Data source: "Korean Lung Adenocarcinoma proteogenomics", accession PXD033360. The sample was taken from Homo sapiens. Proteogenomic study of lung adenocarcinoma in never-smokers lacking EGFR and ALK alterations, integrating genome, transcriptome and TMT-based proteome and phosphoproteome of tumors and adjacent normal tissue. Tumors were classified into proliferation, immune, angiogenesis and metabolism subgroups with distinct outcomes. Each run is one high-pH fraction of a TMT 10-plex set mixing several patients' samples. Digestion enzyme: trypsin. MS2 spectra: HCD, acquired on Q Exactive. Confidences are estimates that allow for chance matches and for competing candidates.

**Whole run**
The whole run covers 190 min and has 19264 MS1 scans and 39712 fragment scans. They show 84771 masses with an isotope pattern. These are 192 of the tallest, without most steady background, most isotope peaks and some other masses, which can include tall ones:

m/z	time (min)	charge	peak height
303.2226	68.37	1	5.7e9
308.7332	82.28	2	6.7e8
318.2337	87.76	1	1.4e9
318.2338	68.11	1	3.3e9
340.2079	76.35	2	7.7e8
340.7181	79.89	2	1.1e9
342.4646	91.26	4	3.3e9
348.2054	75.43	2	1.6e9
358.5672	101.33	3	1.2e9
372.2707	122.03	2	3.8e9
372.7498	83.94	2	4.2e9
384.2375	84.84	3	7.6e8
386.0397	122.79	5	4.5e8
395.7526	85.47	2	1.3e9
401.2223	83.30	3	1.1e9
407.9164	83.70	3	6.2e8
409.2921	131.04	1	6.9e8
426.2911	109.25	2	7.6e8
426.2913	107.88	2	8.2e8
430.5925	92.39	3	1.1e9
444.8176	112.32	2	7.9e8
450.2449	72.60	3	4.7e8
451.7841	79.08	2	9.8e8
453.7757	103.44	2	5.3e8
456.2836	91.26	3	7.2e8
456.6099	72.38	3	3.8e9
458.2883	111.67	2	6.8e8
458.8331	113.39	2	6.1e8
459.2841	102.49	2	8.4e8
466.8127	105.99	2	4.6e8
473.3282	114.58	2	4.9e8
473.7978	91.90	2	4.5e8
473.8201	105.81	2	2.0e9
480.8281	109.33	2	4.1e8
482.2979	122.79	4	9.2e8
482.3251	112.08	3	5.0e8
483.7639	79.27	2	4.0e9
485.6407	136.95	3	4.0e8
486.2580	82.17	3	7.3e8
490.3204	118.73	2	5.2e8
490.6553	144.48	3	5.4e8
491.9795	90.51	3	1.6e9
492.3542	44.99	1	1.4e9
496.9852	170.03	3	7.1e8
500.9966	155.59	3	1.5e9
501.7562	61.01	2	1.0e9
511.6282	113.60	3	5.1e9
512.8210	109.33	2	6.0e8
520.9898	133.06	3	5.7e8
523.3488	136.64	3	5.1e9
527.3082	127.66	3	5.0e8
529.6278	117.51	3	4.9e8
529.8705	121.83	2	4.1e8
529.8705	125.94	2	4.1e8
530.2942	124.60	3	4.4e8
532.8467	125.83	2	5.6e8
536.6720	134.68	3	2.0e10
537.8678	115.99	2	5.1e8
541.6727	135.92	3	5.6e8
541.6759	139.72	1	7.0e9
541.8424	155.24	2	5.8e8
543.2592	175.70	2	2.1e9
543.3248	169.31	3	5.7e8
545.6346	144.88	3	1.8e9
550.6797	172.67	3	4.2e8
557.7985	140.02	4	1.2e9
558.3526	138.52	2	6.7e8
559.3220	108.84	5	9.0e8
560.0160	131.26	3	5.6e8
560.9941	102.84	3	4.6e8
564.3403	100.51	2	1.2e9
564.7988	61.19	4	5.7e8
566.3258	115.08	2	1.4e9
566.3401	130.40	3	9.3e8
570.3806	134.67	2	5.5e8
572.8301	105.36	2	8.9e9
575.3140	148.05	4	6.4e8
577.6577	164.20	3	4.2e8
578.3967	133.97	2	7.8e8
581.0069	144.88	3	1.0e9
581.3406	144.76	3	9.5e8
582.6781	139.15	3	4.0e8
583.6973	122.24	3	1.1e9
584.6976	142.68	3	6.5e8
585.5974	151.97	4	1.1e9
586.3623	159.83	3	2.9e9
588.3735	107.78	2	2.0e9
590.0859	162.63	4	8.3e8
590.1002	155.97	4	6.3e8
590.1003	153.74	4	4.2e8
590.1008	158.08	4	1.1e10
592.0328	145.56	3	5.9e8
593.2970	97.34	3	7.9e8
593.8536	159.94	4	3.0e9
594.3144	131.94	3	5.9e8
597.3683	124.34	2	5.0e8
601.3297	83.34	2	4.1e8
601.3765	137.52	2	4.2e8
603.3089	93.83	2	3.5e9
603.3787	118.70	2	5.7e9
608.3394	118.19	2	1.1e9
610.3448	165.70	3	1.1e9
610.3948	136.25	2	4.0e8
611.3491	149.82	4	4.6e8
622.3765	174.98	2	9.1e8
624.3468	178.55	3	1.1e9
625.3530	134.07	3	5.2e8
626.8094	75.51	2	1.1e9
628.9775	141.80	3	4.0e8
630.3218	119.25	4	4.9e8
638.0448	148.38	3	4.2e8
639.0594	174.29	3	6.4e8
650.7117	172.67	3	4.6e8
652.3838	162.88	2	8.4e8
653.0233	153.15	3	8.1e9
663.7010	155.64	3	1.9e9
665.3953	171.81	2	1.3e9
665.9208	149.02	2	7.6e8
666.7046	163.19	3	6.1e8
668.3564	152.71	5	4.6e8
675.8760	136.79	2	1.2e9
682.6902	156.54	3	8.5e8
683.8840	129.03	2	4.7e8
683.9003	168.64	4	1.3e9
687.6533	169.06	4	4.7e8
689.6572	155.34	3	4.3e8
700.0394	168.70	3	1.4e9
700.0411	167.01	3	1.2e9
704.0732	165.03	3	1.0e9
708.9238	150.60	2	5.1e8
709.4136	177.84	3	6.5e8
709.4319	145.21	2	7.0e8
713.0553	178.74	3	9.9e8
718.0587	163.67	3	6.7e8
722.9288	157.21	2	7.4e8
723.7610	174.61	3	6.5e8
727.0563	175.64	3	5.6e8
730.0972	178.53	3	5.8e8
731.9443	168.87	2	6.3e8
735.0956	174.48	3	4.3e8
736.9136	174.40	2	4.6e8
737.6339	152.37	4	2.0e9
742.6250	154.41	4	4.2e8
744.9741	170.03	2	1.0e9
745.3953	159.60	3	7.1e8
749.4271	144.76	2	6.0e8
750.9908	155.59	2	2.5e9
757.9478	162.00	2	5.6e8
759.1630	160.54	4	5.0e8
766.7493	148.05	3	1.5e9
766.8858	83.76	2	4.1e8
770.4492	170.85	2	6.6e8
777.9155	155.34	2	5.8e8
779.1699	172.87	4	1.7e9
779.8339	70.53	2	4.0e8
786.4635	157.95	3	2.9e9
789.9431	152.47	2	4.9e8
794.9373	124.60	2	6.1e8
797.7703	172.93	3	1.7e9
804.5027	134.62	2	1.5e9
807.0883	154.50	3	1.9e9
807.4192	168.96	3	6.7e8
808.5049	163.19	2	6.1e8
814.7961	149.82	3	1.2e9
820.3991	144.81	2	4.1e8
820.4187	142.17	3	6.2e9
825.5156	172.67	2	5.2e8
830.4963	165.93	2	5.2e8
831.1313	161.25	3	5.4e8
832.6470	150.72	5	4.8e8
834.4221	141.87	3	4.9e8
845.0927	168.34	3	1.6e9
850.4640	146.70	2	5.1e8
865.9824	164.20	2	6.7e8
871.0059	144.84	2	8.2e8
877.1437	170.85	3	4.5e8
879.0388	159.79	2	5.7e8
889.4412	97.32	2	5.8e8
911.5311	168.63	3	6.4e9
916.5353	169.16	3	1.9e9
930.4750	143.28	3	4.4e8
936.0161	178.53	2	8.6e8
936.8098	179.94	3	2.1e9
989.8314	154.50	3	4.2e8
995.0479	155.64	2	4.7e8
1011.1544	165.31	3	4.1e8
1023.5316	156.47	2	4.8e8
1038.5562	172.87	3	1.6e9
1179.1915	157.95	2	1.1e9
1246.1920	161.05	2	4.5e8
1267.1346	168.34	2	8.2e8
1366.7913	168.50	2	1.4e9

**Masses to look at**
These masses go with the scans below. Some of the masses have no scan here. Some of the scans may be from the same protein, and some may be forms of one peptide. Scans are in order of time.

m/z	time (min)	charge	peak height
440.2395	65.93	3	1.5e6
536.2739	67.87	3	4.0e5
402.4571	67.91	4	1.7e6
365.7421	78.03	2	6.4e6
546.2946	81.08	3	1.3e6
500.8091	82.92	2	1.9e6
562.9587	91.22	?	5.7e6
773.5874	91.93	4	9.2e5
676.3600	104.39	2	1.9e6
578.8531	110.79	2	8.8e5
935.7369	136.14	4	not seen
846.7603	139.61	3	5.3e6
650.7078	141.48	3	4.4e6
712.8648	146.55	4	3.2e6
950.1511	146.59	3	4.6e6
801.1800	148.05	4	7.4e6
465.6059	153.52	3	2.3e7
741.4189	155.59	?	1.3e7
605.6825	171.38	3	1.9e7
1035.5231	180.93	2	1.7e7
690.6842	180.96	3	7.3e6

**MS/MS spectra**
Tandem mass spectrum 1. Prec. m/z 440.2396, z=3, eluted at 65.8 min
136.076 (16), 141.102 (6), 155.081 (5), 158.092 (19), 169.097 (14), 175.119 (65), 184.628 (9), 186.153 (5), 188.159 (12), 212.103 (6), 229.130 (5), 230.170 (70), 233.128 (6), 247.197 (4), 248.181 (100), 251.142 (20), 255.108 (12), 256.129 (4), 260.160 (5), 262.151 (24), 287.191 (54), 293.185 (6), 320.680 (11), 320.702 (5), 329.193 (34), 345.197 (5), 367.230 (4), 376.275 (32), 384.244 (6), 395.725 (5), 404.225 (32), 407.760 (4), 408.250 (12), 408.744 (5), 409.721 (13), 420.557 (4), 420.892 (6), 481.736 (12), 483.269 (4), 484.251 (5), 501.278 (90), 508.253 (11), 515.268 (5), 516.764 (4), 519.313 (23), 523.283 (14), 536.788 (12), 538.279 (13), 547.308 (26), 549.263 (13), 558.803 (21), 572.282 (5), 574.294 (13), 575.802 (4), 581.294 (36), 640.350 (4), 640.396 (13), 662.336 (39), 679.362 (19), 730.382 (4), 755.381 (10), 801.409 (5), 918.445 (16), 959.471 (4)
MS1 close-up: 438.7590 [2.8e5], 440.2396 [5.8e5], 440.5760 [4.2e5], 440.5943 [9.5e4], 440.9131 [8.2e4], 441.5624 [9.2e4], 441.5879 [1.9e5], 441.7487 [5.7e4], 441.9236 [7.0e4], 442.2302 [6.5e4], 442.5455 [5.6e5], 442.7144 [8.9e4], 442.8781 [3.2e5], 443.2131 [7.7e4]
Interpreted peaks: 175.119: y1; 404.225: y4; 501.278: y5; 251.142: y5²⁺; 329.193: y6²⁺; 516.764: y9²⁺; 287.191: b1; 384.244: b2; 547.308: b3; 662.336: b4; 409.721: b5²⁺; 158.092: y1-NH3; 229.130: y2-NH3; 483.269: y5-H2O; 484.251: y5-NH3; 640.350: y6-NH3; 320.680: y6-NH3²⁺; 755.381: y7-NH3; 918.445: y8-NH3; 508.253: y9-NH3²⁺; 801.409: b5-NH3; 519.313: a3; 155.081: internal PG; 256.129: internal PGT; 136.076: immonium Y; 230.170: cleaved tag
Sequence: [TMT6plex]-GPYDRPGTAR (99%)

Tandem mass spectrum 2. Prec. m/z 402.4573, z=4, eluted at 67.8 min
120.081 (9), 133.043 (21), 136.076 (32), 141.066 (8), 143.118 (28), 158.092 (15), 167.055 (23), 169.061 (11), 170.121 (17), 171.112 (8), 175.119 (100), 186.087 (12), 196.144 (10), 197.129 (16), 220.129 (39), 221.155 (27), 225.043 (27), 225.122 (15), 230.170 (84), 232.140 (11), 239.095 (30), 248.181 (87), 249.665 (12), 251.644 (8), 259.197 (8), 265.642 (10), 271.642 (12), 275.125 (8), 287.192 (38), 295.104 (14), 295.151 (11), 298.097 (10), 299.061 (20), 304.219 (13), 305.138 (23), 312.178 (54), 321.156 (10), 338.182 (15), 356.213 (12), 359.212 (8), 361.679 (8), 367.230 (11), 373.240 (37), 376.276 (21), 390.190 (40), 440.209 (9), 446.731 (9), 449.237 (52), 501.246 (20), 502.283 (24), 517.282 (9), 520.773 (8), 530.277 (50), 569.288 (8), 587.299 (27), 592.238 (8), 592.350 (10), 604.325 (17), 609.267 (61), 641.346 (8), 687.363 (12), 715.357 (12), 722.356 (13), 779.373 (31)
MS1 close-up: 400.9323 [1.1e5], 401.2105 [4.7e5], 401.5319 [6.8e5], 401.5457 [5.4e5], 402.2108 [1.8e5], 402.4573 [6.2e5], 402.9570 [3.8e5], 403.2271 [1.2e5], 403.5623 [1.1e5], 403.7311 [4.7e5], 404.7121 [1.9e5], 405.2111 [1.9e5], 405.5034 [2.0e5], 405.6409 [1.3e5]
Interpreted peaks: 175.119: y1; 312.178: y2; 449.237: y3; 225.122: y3²⁺; 609.267: y4; 305.138: y4²⁺; 722.356: y5; 361.679: y5²⁺; 779.373: y6; 390.190: y6²⁺; 446.731: y7²⁺; 287.192: b1; 530.277: b3; 587.299: b4; 715.357: b5; 158.092: y1-NH3; 295.151: y2-NH3; 592.238: y4-NH3; 569.288: b4-H2O; 259.197: a1; 373.240: a2; 502.283: a3; 687.363: a5; 143.118: internal LG-CO; 171.112: internal LG; 186.087: internal GQ; 275.125: internal HH; 298.097: internal C[Carbamidomethyl]H; 133.043: immonium C(cam); 230.170: cleaved tag
Sequence: [TMT6plex]-GNEGQLGLC[Carbamidomethyl]HHR (99%)

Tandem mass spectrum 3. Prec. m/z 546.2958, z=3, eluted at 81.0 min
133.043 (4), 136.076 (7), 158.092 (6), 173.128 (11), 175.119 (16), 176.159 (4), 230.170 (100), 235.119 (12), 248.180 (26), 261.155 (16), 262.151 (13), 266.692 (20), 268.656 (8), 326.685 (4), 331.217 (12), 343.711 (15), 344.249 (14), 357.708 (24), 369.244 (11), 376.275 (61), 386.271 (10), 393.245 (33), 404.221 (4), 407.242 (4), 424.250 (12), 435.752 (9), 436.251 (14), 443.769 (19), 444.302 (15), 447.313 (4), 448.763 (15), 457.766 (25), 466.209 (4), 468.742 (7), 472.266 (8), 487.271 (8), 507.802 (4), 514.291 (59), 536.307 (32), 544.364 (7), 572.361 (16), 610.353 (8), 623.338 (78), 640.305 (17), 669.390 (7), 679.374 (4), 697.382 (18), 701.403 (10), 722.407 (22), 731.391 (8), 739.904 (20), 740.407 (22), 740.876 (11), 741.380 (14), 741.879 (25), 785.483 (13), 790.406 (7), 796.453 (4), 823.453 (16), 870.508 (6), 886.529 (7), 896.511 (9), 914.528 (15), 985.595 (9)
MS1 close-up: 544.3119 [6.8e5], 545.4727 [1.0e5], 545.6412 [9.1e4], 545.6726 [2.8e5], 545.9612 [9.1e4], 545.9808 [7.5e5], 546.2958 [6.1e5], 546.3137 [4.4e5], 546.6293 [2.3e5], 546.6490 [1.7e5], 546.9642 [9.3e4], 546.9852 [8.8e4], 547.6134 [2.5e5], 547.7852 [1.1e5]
Interpreted peaks: 376.275: y1; 266.692: y2²⁺; 404.221: y4²⁺; 468.742: y5²⁺; 331.217: b1; 444.302: b2; 572.361: b3; 701.403: b4; 790.406: y4-NH3; 544.364: a3; 133.043: immonium C(cam); 230.170: cleaved tag
Sequence: [TMT6plex]-TLQEEC[Carbamidomethyl]DRK[TMT6plex] (99%)

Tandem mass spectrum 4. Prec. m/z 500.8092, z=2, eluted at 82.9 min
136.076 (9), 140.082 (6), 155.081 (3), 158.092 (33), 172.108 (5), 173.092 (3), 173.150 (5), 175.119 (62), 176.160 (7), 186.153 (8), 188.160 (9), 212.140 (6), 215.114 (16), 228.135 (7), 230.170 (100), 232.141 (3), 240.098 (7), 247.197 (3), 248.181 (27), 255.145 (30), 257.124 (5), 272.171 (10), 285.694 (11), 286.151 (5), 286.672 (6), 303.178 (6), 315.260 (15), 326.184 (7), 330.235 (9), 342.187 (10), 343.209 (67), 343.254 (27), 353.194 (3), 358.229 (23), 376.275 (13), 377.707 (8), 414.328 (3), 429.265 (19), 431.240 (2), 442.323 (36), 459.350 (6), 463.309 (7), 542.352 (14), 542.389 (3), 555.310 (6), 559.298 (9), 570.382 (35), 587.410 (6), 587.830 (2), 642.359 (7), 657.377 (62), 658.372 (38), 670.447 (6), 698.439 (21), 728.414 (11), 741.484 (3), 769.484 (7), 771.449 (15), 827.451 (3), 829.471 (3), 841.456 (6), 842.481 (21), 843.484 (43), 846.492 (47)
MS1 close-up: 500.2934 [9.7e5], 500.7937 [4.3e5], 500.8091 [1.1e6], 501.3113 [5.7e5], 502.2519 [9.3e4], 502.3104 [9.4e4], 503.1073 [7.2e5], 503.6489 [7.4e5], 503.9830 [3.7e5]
Interpreted peaks: 175.119: y1; 232.141: y2; 303.178: y3; 431.240: y4; 559.298: y5; 343.254: b1; 442.323: b2; 570.382: b3; 698.439: b4; 769.484: b5; 158.092: y1-NH3; 215.114: y2-NH3; 286.151: y3-NH3; 315.260: a1; 414.328: a2; 542.389: a3; 670.447: a4; 741.484: a5; 257.124: internal QAG; 230.170: cleaved tag
Sequence: [TMT6plex]-LVQQAGR (99%)

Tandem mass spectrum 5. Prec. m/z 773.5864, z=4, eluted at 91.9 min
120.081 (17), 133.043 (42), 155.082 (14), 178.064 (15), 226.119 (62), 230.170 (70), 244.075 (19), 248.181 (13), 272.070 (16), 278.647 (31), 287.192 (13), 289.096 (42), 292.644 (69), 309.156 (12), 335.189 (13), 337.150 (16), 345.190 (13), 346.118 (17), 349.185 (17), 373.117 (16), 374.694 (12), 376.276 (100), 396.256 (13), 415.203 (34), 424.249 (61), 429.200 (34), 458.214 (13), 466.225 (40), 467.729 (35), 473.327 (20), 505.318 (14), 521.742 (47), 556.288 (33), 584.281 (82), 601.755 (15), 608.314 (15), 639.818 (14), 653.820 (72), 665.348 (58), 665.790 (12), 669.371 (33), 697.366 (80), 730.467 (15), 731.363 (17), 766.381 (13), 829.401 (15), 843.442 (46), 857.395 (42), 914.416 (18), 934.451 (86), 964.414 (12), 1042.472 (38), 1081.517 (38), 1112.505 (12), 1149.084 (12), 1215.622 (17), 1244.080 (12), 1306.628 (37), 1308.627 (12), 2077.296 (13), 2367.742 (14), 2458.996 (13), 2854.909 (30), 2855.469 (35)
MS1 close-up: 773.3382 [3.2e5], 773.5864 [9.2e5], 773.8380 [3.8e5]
Interpreted peaks: 376.276: y1; 505.318: y2; 665.348: y3; 287.192: b1; 424.249: b2; 584.281: b3; 292.644: b3²⁺; 697.366: b4; 349.185: b4²⁺; 857.395: b5; 429.200: b5²⁺; 914.416: b6; 1042.472: b7; 521.742: b7²⁺; 601.755: b8²⁺; 665.790: b9²⁺; 1112.505: y7-NH3; 396.256: a2; 556.288: a3; 669.371: a4; 829.401: a5; 289.096: internal QC[Carbamidomethyl]; 346.118: internal C[Carbamidomethyl]GQ; 120.081: immonium F; 133.043: immonium C(cam); 230.170: cleaved tag
Sequence: [TMT6plex]-GHC[Carbamidomethyl]LC[Carbamidomethyl]GQC[Carbamidomethyl]QC[Carbamidomethyl]TEP[Oxidation]GAFGEMC[Carbamidomethyl]EK[TMT6plex] picked at isotope +1 (70%); alternatively [TMT6plex]-GHC[Carbamidomethyl]LC[Carbamidomethyl]GQC[Carbamidomethyl]QC[Carbamidomethyl]TEPGAFGEM[Oxidation]C[Carbamidomethyl]EK[TMT6plex] picked at isotope +1 (30%)

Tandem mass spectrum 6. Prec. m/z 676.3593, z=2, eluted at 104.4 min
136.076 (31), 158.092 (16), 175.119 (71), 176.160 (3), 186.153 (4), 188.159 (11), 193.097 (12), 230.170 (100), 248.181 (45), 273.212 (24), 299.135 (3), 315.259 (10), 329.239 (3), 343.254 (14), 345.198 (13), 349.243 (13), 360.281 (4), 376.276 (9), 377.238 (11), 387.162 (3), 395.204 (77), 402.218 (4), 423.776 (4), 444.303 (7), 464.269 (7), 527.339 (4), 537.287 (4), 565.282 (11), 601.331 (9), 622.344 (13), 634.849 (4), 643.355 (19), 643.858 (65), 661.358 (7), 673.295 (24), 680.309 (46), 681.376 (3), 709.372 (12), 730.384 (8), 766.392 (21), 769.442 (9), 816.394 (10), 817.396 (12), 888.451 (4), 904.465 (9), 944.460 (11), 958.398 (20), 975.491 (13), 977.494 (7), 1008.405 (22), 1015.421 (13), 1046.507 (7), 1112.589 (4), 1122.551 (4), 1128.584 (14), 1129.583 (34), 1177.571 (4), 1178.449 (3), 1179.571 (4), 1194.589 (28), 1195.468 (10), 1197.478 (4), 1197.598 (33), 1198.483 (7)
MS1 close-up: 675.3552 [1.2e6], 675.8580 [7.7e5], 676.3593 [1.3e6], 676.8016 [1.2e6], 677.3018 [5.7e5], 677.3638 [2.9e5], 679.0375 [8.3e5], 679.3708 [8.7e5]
Interpreted peaks: 175.119: y1; 643.355: y6; 730.384: y7; 888.451: y9; 975.491: y10; 377.238: b1; 464.269: b2; 622.344: b4; 709.372: b5; 766.392: b6; 977.494: b8; 158.092: y1-NH3; 1046.507: b9-H2O; 349.243: a1; 681.376: a5; 299.135: internal PNS; 230.170: cleaved tag
Sequence: [TMT6plex]-FSGTSGPNSLR (99%)
Likely interfering peptide: [TMT6plex]-DGYDYDGYR/2 at m/z 676.80, with 395.204: y3; 402.218: b2; 565.282: b3; 673.295: y5; 680.309: b4; 958.398: b6; 1008.405: y8; 1015.421: b7

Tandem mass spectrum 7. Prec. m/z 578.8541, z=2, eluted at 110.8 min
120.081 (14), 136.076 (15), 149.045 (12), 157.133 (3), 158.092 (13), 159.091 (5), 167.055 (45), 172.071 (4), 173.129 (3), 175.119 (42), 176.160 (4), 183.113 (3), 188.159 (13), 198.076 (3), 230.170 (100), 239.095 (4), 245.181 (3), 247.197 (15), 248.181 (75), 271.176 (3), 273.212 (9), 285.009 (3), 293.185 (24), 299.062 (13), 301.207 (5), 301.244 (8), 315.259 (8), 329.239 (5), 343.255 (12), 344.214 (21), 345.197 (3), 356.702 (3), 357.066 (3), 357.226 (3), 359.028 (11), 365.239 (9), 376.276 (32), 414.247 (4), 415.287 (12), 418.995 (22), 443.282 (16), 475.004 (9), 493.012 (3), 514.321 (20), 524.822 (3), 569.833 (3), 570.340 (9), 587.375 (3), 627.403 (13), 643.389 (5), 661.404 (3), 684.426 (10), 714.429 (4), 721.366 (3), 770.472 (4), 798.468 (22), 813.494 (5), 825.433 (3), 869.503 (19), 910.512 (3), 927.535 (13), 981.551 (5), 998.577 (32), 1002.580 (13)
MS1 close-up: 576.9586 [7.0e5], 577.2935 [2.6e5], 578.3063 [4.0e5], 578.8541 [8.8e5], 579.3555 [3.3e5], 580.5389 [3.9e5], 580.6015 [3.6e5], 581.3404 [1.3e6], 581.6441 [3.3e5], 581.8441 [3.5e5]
Interpreted peaks: 175.119: y1; 643.389: y6; 714.429: y7; 813.494: y8; 344.214: b1; 443.282: b2; 514.321: b3; 627.403: b4; 684.426: b5; 798.468: b6; 869.503: b7; 158.092: y1-NH3; 271.176: y2-NH3; 415.287: a2; 770.472: a6; 570.340: p-NH3²⁺; 230.170: cleaved tag
Sequence: [TMT6plex]-NVALGNAIR (99%)

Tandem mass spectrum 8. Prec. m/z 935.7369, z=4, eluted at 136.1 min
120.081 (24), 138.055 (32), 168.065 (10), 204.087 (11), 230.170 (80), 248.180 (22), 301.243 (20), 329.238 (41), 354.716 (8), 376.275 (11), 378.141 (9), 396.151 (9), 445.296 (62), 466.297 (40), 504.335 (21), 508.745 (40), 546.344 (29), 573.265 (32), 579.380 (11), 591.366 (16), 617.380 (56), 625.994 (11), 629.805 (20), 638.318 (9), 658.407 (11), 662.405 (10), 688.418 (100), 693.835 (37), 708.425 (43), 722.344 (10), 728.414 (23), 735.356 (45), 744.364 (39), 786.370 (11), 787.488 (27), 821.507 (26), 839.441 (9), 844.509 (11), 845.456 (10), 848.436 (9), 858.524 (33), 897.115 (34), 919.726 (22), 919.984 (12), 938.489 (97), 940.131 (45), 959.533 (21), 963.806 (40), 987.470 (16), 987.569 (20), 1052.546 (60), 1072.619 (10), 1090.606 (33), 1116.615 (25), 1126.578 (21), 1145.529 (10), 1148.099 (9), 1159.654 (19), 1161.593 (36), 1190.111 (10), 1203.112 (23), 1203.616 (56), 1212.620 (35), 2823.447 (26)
Interpreted peaks: 376.275: y1; 329.238: b1; 466.297: b2; 579.380: b3; 708.425: b4; 354.716: b4²⁺; 821.507: b5; 1090.606: b8; 845.456: b14²⁺; 938.489: b16²⁺; 625.994: b16³⁺; 1052.546: b18²⁺; 1161.593: b20²⁺; 897.115: b23³⁺; 940.131: b24³⁺; 963.806: b25³⁺; 445.296: y2-H2O; 546.344: y3-CH4SO; 617.380: y4-CH4SO; 688.418: y5-CH4SO; 787.488: y6-CH4SO; 858.524: y7-CH4SO; 987.569: y8-CH4SO; 1203.112: b21-H2O²⁺; 1203.616: b21-NH3²⁺; 301.243: a1; 919.726: p-CH4SO⁴⁺; 378.141: internal HEE-H2O; 396.151: internal HEE; 120.081: immonium F; 230.170: cleaved tag; 919.984: p-CH4SO⁴⁺ isotope
Sequence: [TMT6plex]-VHIEIGPDGRVTGEADVEFATHEEAVAAM[Oxidation]SK[TMT6plex] (90%)

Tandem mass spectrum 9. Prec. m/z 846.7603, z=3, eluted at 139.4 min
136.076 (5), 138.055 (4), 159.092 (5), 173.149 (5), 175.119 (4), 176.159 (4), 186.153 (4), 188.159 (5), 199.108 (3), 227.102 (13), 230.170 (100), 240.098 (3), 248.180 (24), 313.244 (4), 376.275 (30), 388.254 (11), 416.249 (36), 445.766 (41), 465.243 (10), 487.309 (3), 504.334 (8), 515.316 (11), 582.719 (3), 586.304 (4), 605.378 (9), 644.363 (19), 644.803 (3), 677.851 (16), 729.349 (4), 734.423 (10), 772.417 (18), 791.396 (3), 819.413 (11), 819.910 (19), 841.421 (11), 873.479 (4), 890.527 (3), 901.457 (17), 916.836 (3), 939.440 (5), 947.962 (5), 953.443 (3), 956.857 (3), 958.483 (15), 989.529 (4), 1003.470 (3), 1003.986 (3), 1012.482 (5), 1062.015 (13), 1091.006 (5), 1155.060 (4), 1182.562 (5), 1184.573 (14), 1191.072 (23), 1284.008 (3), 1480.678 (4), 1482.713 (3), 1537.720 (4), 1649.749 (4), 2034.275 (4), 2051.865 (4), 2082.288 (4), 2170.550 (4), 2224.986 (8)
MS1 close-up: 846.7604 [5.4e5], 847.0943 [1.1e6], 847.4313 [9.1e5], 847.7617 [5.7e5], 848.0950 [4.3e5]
Interpreted peaks: 376.275: y1; 504.334: y2; 605.378: y3; 734.423: y4; 890.527: y5; 445.766: y5²⁺; 677.851: y8²⁺; 819.413: y11²⁺; 947.962: y13²⁺; 1012.482: y14²⁺; 1062.015: y15²⁺; 416.249: b1; 515.316: b2; 644.363: b3; 772.417: b4; 901.457: b5; 958.483: b6; 1184.573: b8; 487.309: y2-NH3; 939.440: y13-NH3²⁺; 1003.470: y14-H2O²⁺; 388.254: a1; 199.108: internal PE-CO; 227.102: internal PE; 136.076: immonium Y; 159.092: immonium W; 230.170: cleaved tag; 819.910: y11²⁺ isotope
Sequence: [TMT6plex]-WVEQEGPEYWDRETQK[TMT6plex] (99%)

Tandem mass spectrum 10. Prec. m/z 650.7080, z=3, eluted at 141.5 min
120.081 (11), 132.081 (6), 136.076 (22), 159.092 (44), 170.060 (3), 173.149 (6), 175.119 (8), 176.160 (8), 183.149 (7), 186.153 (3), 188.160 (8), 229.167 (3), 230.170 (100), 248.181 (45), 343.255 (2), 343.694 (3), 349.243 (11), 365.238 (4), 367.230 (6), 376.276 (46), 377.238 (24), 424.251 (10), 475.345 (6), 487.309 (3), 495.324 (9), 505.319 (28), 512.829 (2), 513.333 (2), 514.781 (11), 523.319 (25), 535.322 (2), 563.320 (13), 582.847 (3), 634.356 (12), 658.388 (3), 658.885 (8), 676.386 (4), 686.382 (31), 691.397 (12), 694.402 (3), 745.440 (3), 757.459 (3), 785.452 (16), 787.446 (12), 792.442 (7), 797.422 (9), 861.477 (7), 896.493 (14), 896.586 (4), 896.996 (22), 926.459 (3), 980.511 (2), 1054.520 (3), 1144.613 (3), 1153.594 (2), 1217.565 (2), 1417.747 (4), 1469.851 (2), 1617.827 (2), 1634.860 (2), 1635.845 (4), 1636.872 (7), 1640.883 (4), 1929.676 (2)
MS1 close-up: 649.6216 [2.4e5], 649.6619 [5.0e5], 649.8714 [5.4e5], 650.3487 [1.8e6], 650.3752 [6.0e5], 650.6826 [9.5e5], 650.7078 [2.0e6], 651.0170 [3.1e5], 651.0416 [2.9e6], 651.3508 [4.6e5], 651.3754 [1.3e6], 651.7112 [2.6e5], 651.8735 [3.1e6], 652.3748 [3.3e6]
Interpreted peaks: 376.276: y1; 896.586: y3; 512.829: y4²⁺; 658.885: y6²⁺; 694.402: y7²⁺; 787.446: y8²⁺; 377.238: b1; 563.320: b2; 634.356: b3; 797.422: b4; 926.459: b5; 1054.520: b6; 349.243: a1; 535.322: a2; 120.081: immonium F; 136.076: immonium Y; 159.092: immonium W; 230.170: cleaved tag; 513.333: y4²⁺ isotope
Sequence: [TMT6plex]-FWAYEQYK[TMT6plex]K[TMT6plex] (99%)

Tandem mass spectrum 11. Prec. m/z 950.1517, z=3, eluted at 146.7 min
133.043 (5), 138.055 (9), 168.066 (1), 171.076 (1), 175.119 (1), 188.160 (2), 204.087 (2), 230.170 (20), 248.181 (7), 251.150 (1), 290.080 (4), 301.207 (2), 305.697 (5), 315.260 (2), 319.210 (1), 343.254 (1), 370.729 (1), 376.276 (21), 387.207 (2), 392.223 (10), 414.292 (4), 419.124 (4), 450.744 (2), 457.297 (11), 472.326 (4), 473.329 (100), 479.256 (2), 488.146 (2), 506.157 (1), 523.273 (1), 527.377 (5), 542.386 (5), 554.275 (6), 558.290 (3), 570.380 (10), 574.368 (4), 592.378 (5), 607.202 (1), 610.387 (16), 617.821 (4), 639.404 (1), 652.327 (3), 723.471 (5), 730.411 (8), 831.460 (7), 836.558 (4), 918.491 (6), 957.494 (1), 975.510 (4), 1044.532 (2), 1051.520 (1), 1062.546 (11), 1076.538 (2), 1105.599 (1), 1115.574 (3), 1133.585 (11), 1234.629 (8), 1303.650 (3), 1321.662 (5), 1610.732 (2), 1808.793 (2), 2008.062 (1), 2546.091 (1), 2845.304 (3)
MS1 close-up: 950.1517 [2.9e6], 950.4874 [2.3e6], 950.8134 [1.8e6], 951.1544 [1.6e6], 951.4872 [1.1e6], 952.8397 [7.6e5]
Interpreted peaks: 376.276: y1; 473.329: y2; 610.387: y3; 305.697: y3²⁺; 723.471: y4; 836.558: y5; 343.254: b1; 457.297: b2; 570.380: b3; 730.411: b4; 831.460: b5; 918.491: b6; 975.510: b7; 1062.546: b8; 1133.585: b9; 1234.629: b10; 1321.662: b11; 1610.732: b13; 592.378: y3-H2O; 957.494: b7-H2O; 1044.532: b8-H2O; 1115.574: b9-H2O; 1303.650: b11-H2O; 315.260: a1; 542.386: a3; 251.150: internal IH; 290.080: internal C[Carbamidomethyl]E; 387.207: internal C[Carbamidomethyl]LL; 419.124: internal C[Carbamidomethyl]EE; 506.157: internal SC[Carbamidomethyl]EE; 133.043: immonium C(cam); 230.170: cleaved tag
Sequence: [TMT6plex]-LNIC[Carbamidomethyl]TSGSATSC[Carbamidomethyl]EEC[Carbamidomethyl]LLIHPK[TMT6plex] (99%)

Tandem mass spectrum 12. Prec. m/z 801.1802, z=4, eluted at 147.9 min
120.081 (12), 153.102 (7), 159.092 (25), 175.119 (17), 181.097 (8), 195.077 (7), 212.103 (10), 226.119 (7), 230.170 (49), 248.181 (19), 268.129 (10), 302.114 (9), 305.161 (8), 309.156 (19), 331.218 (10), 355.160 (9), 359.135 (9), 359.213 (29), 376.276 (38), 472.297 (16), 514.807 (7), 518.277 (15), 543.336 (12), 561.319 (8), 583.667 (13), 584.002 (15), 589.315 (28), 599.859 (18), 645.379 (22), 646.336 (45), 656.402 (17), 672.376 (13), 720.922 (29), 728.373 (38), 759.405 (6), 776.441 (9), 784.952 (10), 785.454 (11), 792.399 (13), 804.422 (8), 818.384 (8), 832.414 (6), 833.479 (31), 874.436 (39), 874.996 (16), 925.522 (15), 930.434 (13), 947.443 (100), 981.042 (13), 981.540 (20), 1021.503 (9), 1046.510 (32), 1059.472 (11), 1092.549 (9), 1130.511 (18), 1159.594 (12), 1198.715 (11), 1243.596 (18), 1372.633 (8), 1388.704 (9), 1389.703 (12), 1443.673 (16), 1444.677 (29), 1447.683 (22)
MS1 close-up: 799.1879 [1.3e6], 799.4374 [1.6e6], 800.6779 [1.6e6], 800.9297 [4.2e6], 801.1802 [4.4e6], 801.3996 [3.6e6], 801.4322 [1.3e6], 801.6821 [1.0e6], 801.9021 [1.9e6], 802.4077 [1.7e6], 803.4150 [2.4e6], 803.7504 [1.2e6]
Interpreted peaks: 376.276: y1; 645.379: y4; 514.807: y7²⁺; 1198.715: y9; 599.859: y9²⁺; 656.402: y10²⁺; 720.922: y11²⁺; 784.952: y12²⁺; 833.479: y13²⁺; 518.277: b4; 589.315: b5; 646.336: b6; 832.414: b7; 947.443: b8; 1046.510: b9; 1159.594: b10; 776.441: y12-NH3²⁺; 874.996: y14-H2O²⁺; 561.319: a5; 804.422: a7; 226.119: internal PQ; 302.114: internal WD; 355.160: internal PQE; 359.135: internal GWD; 159.092: immonium W; 230.170: cleaved tag; 785.454: y12²⁺ isotope
Sequence: [TMT6plex]-GSGSAGWDVIQM[Oxidation]TPQEIAVNLRPGDK[TMT6plex] picked at isotope +1 (90%)

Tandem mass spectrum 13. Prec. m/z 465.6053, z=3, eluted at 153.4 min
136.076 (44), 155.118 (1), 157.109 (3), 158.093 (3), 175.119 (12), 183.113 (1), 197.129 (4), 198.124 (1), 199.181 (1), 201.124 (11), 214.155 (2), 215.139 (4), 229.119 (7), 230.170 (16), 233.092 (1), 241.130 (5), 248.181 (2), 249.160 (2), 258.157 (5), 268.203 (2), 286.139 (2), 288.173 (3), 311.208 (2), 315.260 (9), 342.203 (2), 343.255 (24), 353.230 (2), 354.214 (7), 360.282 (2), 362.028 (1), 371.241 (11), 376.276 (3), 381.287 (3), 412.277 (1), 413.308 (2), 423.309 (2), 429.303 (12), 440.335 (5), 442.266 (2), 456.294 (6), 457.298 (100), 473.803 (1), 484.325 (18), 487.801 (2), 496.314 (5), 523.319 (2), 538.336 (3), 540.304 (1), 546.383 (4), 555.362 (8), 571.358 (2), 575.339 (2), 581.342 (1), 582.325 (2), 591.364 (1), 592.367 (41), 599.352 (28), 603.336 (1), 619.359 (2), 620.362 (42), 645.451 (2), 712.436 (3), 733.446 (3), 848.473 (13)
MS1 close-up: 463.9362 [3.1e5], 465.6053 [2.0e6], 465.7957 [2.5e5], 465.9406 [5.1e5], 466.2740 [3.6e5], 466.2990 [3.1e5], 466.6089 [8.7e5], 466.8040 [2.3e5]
Interpreted peaks: no assignments
Sequence: unidentified

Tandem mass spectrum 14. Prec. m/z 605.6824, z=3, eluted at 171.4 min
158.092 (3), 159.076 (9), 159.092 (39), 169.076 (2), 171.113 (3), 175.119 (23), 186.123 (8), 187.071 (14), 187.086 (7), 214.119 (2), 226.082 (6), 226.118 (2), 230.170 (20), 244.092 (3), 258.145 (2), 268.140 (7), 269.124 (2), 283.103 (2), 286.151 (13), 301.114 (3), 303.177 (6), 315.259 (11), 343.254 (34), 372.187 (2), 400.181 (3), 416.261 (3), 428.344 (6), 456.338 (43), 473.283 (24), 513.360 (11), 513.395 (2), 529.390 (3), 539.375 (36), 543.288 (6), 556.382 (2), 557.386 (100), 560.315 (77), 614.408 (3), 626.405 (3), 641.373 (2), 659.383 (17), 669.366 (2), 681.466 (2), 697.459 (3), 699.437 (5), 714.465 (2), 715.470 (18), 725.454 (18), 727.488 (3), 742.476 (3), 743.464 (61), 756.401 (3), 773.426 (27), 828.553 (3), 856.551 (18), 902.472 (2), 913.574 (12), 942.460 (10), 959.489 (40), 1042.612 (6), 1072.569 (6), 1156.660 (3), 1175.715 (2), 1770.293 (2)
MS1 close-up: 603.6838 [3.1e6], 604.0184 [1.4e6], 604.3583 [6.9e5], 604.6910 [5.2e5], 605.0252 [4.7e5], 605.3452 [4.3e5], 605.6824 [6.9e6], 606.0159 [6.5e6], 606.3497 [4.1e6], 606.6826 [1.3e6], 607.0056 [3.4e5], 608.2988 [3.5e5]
Interpreted peaks: 175.119: y1; 303.177: y2; 416.261: y3; 473.283: y4; 560.315: y5; 659.383: y6; 773.426: y7; 902.472: y8; 959.489: y9; 1072.569: y10; 343.254: b1; 456.338: b2; 557.386: b3; 743.464: b4; 856.551: b5; 913.574: b6; 1042.612: b7; 1156.660: b8; 158.092: y1-NH3; 286.151: y2-NH3; 543.288: y5-NH3; 641.373: y6-H2O; 756.401: y7-NH3; 942.460: y9-NH3; 539.375: b3-H2O; 725.454: b4-H2O; 315.259: a1; 428.344: a2; 529.390: a3; 715.470: a4; 828.553: a5; 159.076: internal GE-CO; 171.113: internal IG; 186.123: internal NV-CO; 187.071: internal GE; 214.119: internal NV; 226.082: internal EN-H2O; 244.092: internal EN; 258.145: internal SGL; 283.103: internal GEN-H2O; 301.114: internal GEN; 400.181: internal GENV; 159.092: immonium W; 230.170: cleaved tag
Sequence: [TMT6plex]-LITWIGENVSGLQR (99%)

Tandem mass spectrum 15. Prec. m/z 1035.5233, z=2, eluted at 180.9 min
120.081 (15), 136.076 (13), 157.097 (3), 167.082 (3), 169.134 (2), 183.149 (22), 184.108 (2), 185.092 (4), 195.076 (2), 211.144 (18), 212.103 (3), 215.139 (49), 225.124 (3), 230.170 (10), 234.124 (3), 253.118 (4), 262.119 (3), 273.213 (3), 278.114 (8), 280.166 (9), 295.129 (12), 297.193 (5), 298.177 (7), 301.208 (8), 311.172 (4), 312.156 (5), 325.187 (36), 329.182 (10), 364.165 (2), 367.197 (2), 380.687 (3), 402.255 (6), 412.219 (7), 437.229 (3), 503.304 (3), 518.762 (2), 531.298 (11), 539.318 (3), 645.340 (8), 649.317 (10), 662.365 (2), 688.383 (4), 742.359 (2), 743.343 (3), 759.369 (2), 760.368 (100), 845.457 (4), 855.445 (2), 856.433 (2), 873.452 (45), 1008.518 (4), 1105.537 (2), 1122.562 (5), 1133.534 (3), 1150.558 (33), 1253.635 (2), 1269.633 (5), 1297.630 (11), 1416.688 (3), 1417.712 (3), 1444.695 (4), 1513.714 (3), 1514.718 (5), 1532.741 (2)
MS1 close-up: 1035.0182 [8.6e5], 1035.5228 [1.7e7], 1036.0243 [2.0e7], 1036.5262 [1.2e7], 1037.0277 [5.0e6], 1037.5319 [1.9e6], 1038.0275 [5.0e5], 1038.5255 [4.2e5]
Interpreted peaks: 215.139: y2; 329.182: y3; 539.318: y5; 301.208: b1; 402.255: b2; 531.298: b3; 645.340: b4; 760.368: b5; 873.452: b6; 1150.558: b8; 1297.630: b9; 1444.695: b10; 311.172: y3-H2O; 312.156: y3-NH3; 742.359: b5-H2O; 743.343: b5-NH3; 855.445: b6-H2O; 856.433: b6-NH3; 1133.534: b8-NH3; 1513.714: b11-H2O; 273.213: a1; 503.304: a3; 845.457: a6; 1122.562: a8; 1269.633: a9; 157.097: internal SP-CO; 167.082: internal SP-H2O; 183.149: internal PL-CO; 184.108: internal NP-CO; 185.092: internal SP; 211.144: internal PL; 212.103: internal NP; 234.124: internal NF-CO; 262.119: internal NF; 278.114: internal YN; 280.166: internal SPL-H2O; 298.177: internal SPL; 325.187: internal PLN; 412.219: internal SPLN; 120.081: immonium F; 136.076: immonium Y; 230.170: cleaved tag; 1514.718: b11-H2O isotope
Sequence: [TMT6plex]-ATENDIYNFFSPLNPV (99%)

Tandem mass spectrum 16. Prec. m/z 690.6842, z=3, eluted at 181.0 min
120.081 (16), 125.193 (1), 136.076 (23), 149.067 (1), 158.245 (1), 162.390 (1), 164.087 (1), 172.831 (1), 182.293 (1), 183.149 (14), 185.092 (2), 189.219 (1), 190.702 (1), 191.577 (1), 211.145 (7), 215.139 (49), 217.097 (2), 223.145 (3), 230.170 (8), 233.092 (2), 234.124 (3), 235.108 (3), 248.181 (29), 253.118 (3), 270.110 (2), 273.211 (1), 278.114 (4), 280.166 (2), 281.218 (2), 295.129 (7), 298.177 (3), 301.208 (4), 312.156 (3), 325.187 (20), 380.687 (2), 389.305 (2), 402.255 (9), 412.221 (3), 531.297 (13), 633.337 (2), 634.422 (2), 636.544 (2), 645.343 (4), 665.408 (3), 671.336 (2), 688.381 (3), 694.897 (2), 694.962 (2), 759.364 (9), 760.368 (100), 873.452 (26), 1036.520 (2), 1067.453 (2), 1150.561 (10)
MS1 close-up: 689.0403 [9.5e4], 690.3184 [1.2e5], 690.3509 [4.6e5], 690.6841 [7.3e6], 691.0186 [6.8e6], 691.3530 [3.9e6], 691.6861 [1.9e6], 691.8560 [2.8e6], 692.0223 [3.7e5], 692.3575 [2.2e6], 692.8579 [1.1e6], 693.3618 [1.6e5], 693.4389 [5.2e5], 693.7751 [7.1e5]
Same neutral mass as scan 15, at another charge and at about the same time. Recurring here: that scan's b1, b2, b3, b4, b5, b6, b8 and y2.
Interpreted peaks: 215.139: y2; 301.208: b1; 402.255: b2; 531.297: b3; 645.343: b4; 760.368: b5; 873.452: b6; 1036.520: b7; 1150.561: b8; 312.156: y3-NH3; 273.211: a1; 183.149: internal PL-CO; 185.092: internal SP; 211.145: internal PL; 217.097: internal FS-H2O; 235.108: internal FS; 278.114: internal YN; 280.166: internal SPL-H2O; 298.177: internal SPL; 325.187: internal PLN; 412.221: internal SPLN; 120.081: immonium F; 136.076: immonium Y; 230.170: cleaved tag
Sequence: [TMT6plex]-ATENDIYNFFSPLNPV (99%)

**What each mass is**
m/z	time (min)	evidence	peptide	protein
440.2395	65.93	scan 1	[TMT6plex]-GPYDRPGTAR	HNRNPF
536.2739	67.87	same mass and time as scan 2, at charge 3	[TMT6plex]-GNEGQLGLC[Carbamidomethyl]HHR	SSC5D
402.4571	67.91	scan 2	[TMT6plex]-GNEGQLGLC[Carbamidomethyl]HHR	SSC5D
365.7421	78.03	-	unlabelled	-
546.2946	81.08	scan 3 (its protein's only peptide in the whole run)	[TMT6plex]-TLQEEC[Carbamidomethyl]DRK[TMT6plex]	MED22 (rests on one peptide)
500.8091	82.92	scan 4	[TMT6plex]-LVQQAGR	MYBBP1A
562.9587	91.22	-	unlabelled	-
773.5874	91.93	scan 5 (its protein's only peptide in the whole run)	[TMT6plex]-GHC[Carbamidomethyl]LC[Carbamidomethyl]GQC[Carbamidomethyl]QC[Carbamidomethyl]TEP[Oxidation]GAFGEMC[Carbamidomethyl]EK[TMT6plex] picked at isotope +1 (site uncertain)	ITGB5 (rests on one peptide)
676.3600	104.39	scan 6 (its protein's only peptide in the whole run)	[TMT6plex]-FSGTSGPNSLR	SIGLEC1 (rests on one peptide)
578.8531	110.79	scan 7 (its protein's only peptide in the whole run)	[TMT6plex]-NVALGNAIR	IPO4 (rests on one peptide)
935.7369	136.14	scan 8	[TMT6plex]-VHIEIGPDGRVTGEADVEFATHEEAVAAM[Oxidation]SK[TMT6plex]	HNRNPF
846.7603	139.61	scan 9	[TMT6plex]-WVEQEGPEYWDRETQK[TMT6plex]	HLA-C
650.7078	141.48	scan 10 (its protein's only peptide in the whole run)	[TMT6plex]-FWAYEQYK[TMT6plex]K[TMT6plex]	SLC25A24 (rests on one peptide)
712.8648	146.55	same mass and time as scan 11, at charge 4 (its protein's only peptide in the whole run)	[TMT6plex]-LNIC[Carbamidomethyl]TSGSATSC[Carbamidomethyl]EEC[Carbamidomethyl]LLIHPK[TMT6plex]	ITGB5 (rests on one peptide)
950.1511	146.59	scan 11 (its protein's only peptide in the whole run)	[TMT6plex]-LNIC[Carbamidomethyl]TSGSATSC[Carbamidomethyl]EEC[Carbamidomethyl]LLIHPK[TMT6plex]	ITGB5 (rests on one peptide)
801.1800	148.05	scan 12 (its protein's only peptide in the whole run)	[TMT6plex]-GSGSAGWDVIQM[Oxidation]TPQEIAVNLRPGDK[TMT6plex] picked at isotope +1	ITGB5 (rests on one peptide)
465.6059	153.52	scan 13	unlabelled	-
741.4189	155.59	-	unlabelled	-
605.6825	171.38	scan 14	[TMT6plex]-LITWIGENVSGLQR	COTL1
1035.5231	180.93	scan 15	[TMT6plex]-ATENDIYNFFSPLNPV	HNRNPF (or a close relative)
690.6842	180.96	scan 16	[TMT6plex]-ATENDIYNFFSPLNPV	HNRNPF (or a close relative)

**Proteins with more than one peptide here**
- Scans 1, 8, 15 and 16: 3 peptides of Heterogeneous nuclear ribonucleoprotein F (HNRNPF, P52597). These scans cover residues 208-217, 300-315 and 317-347 of its 415 residues. 1 of the peptides could also come from a close relative.
- Scans 5, 11 and 12: 3 peptides of Integrin beta-5 (ITGB5, P18084). These scans cover residues 25-45, 98-123 and 606-627 of its 799 residues.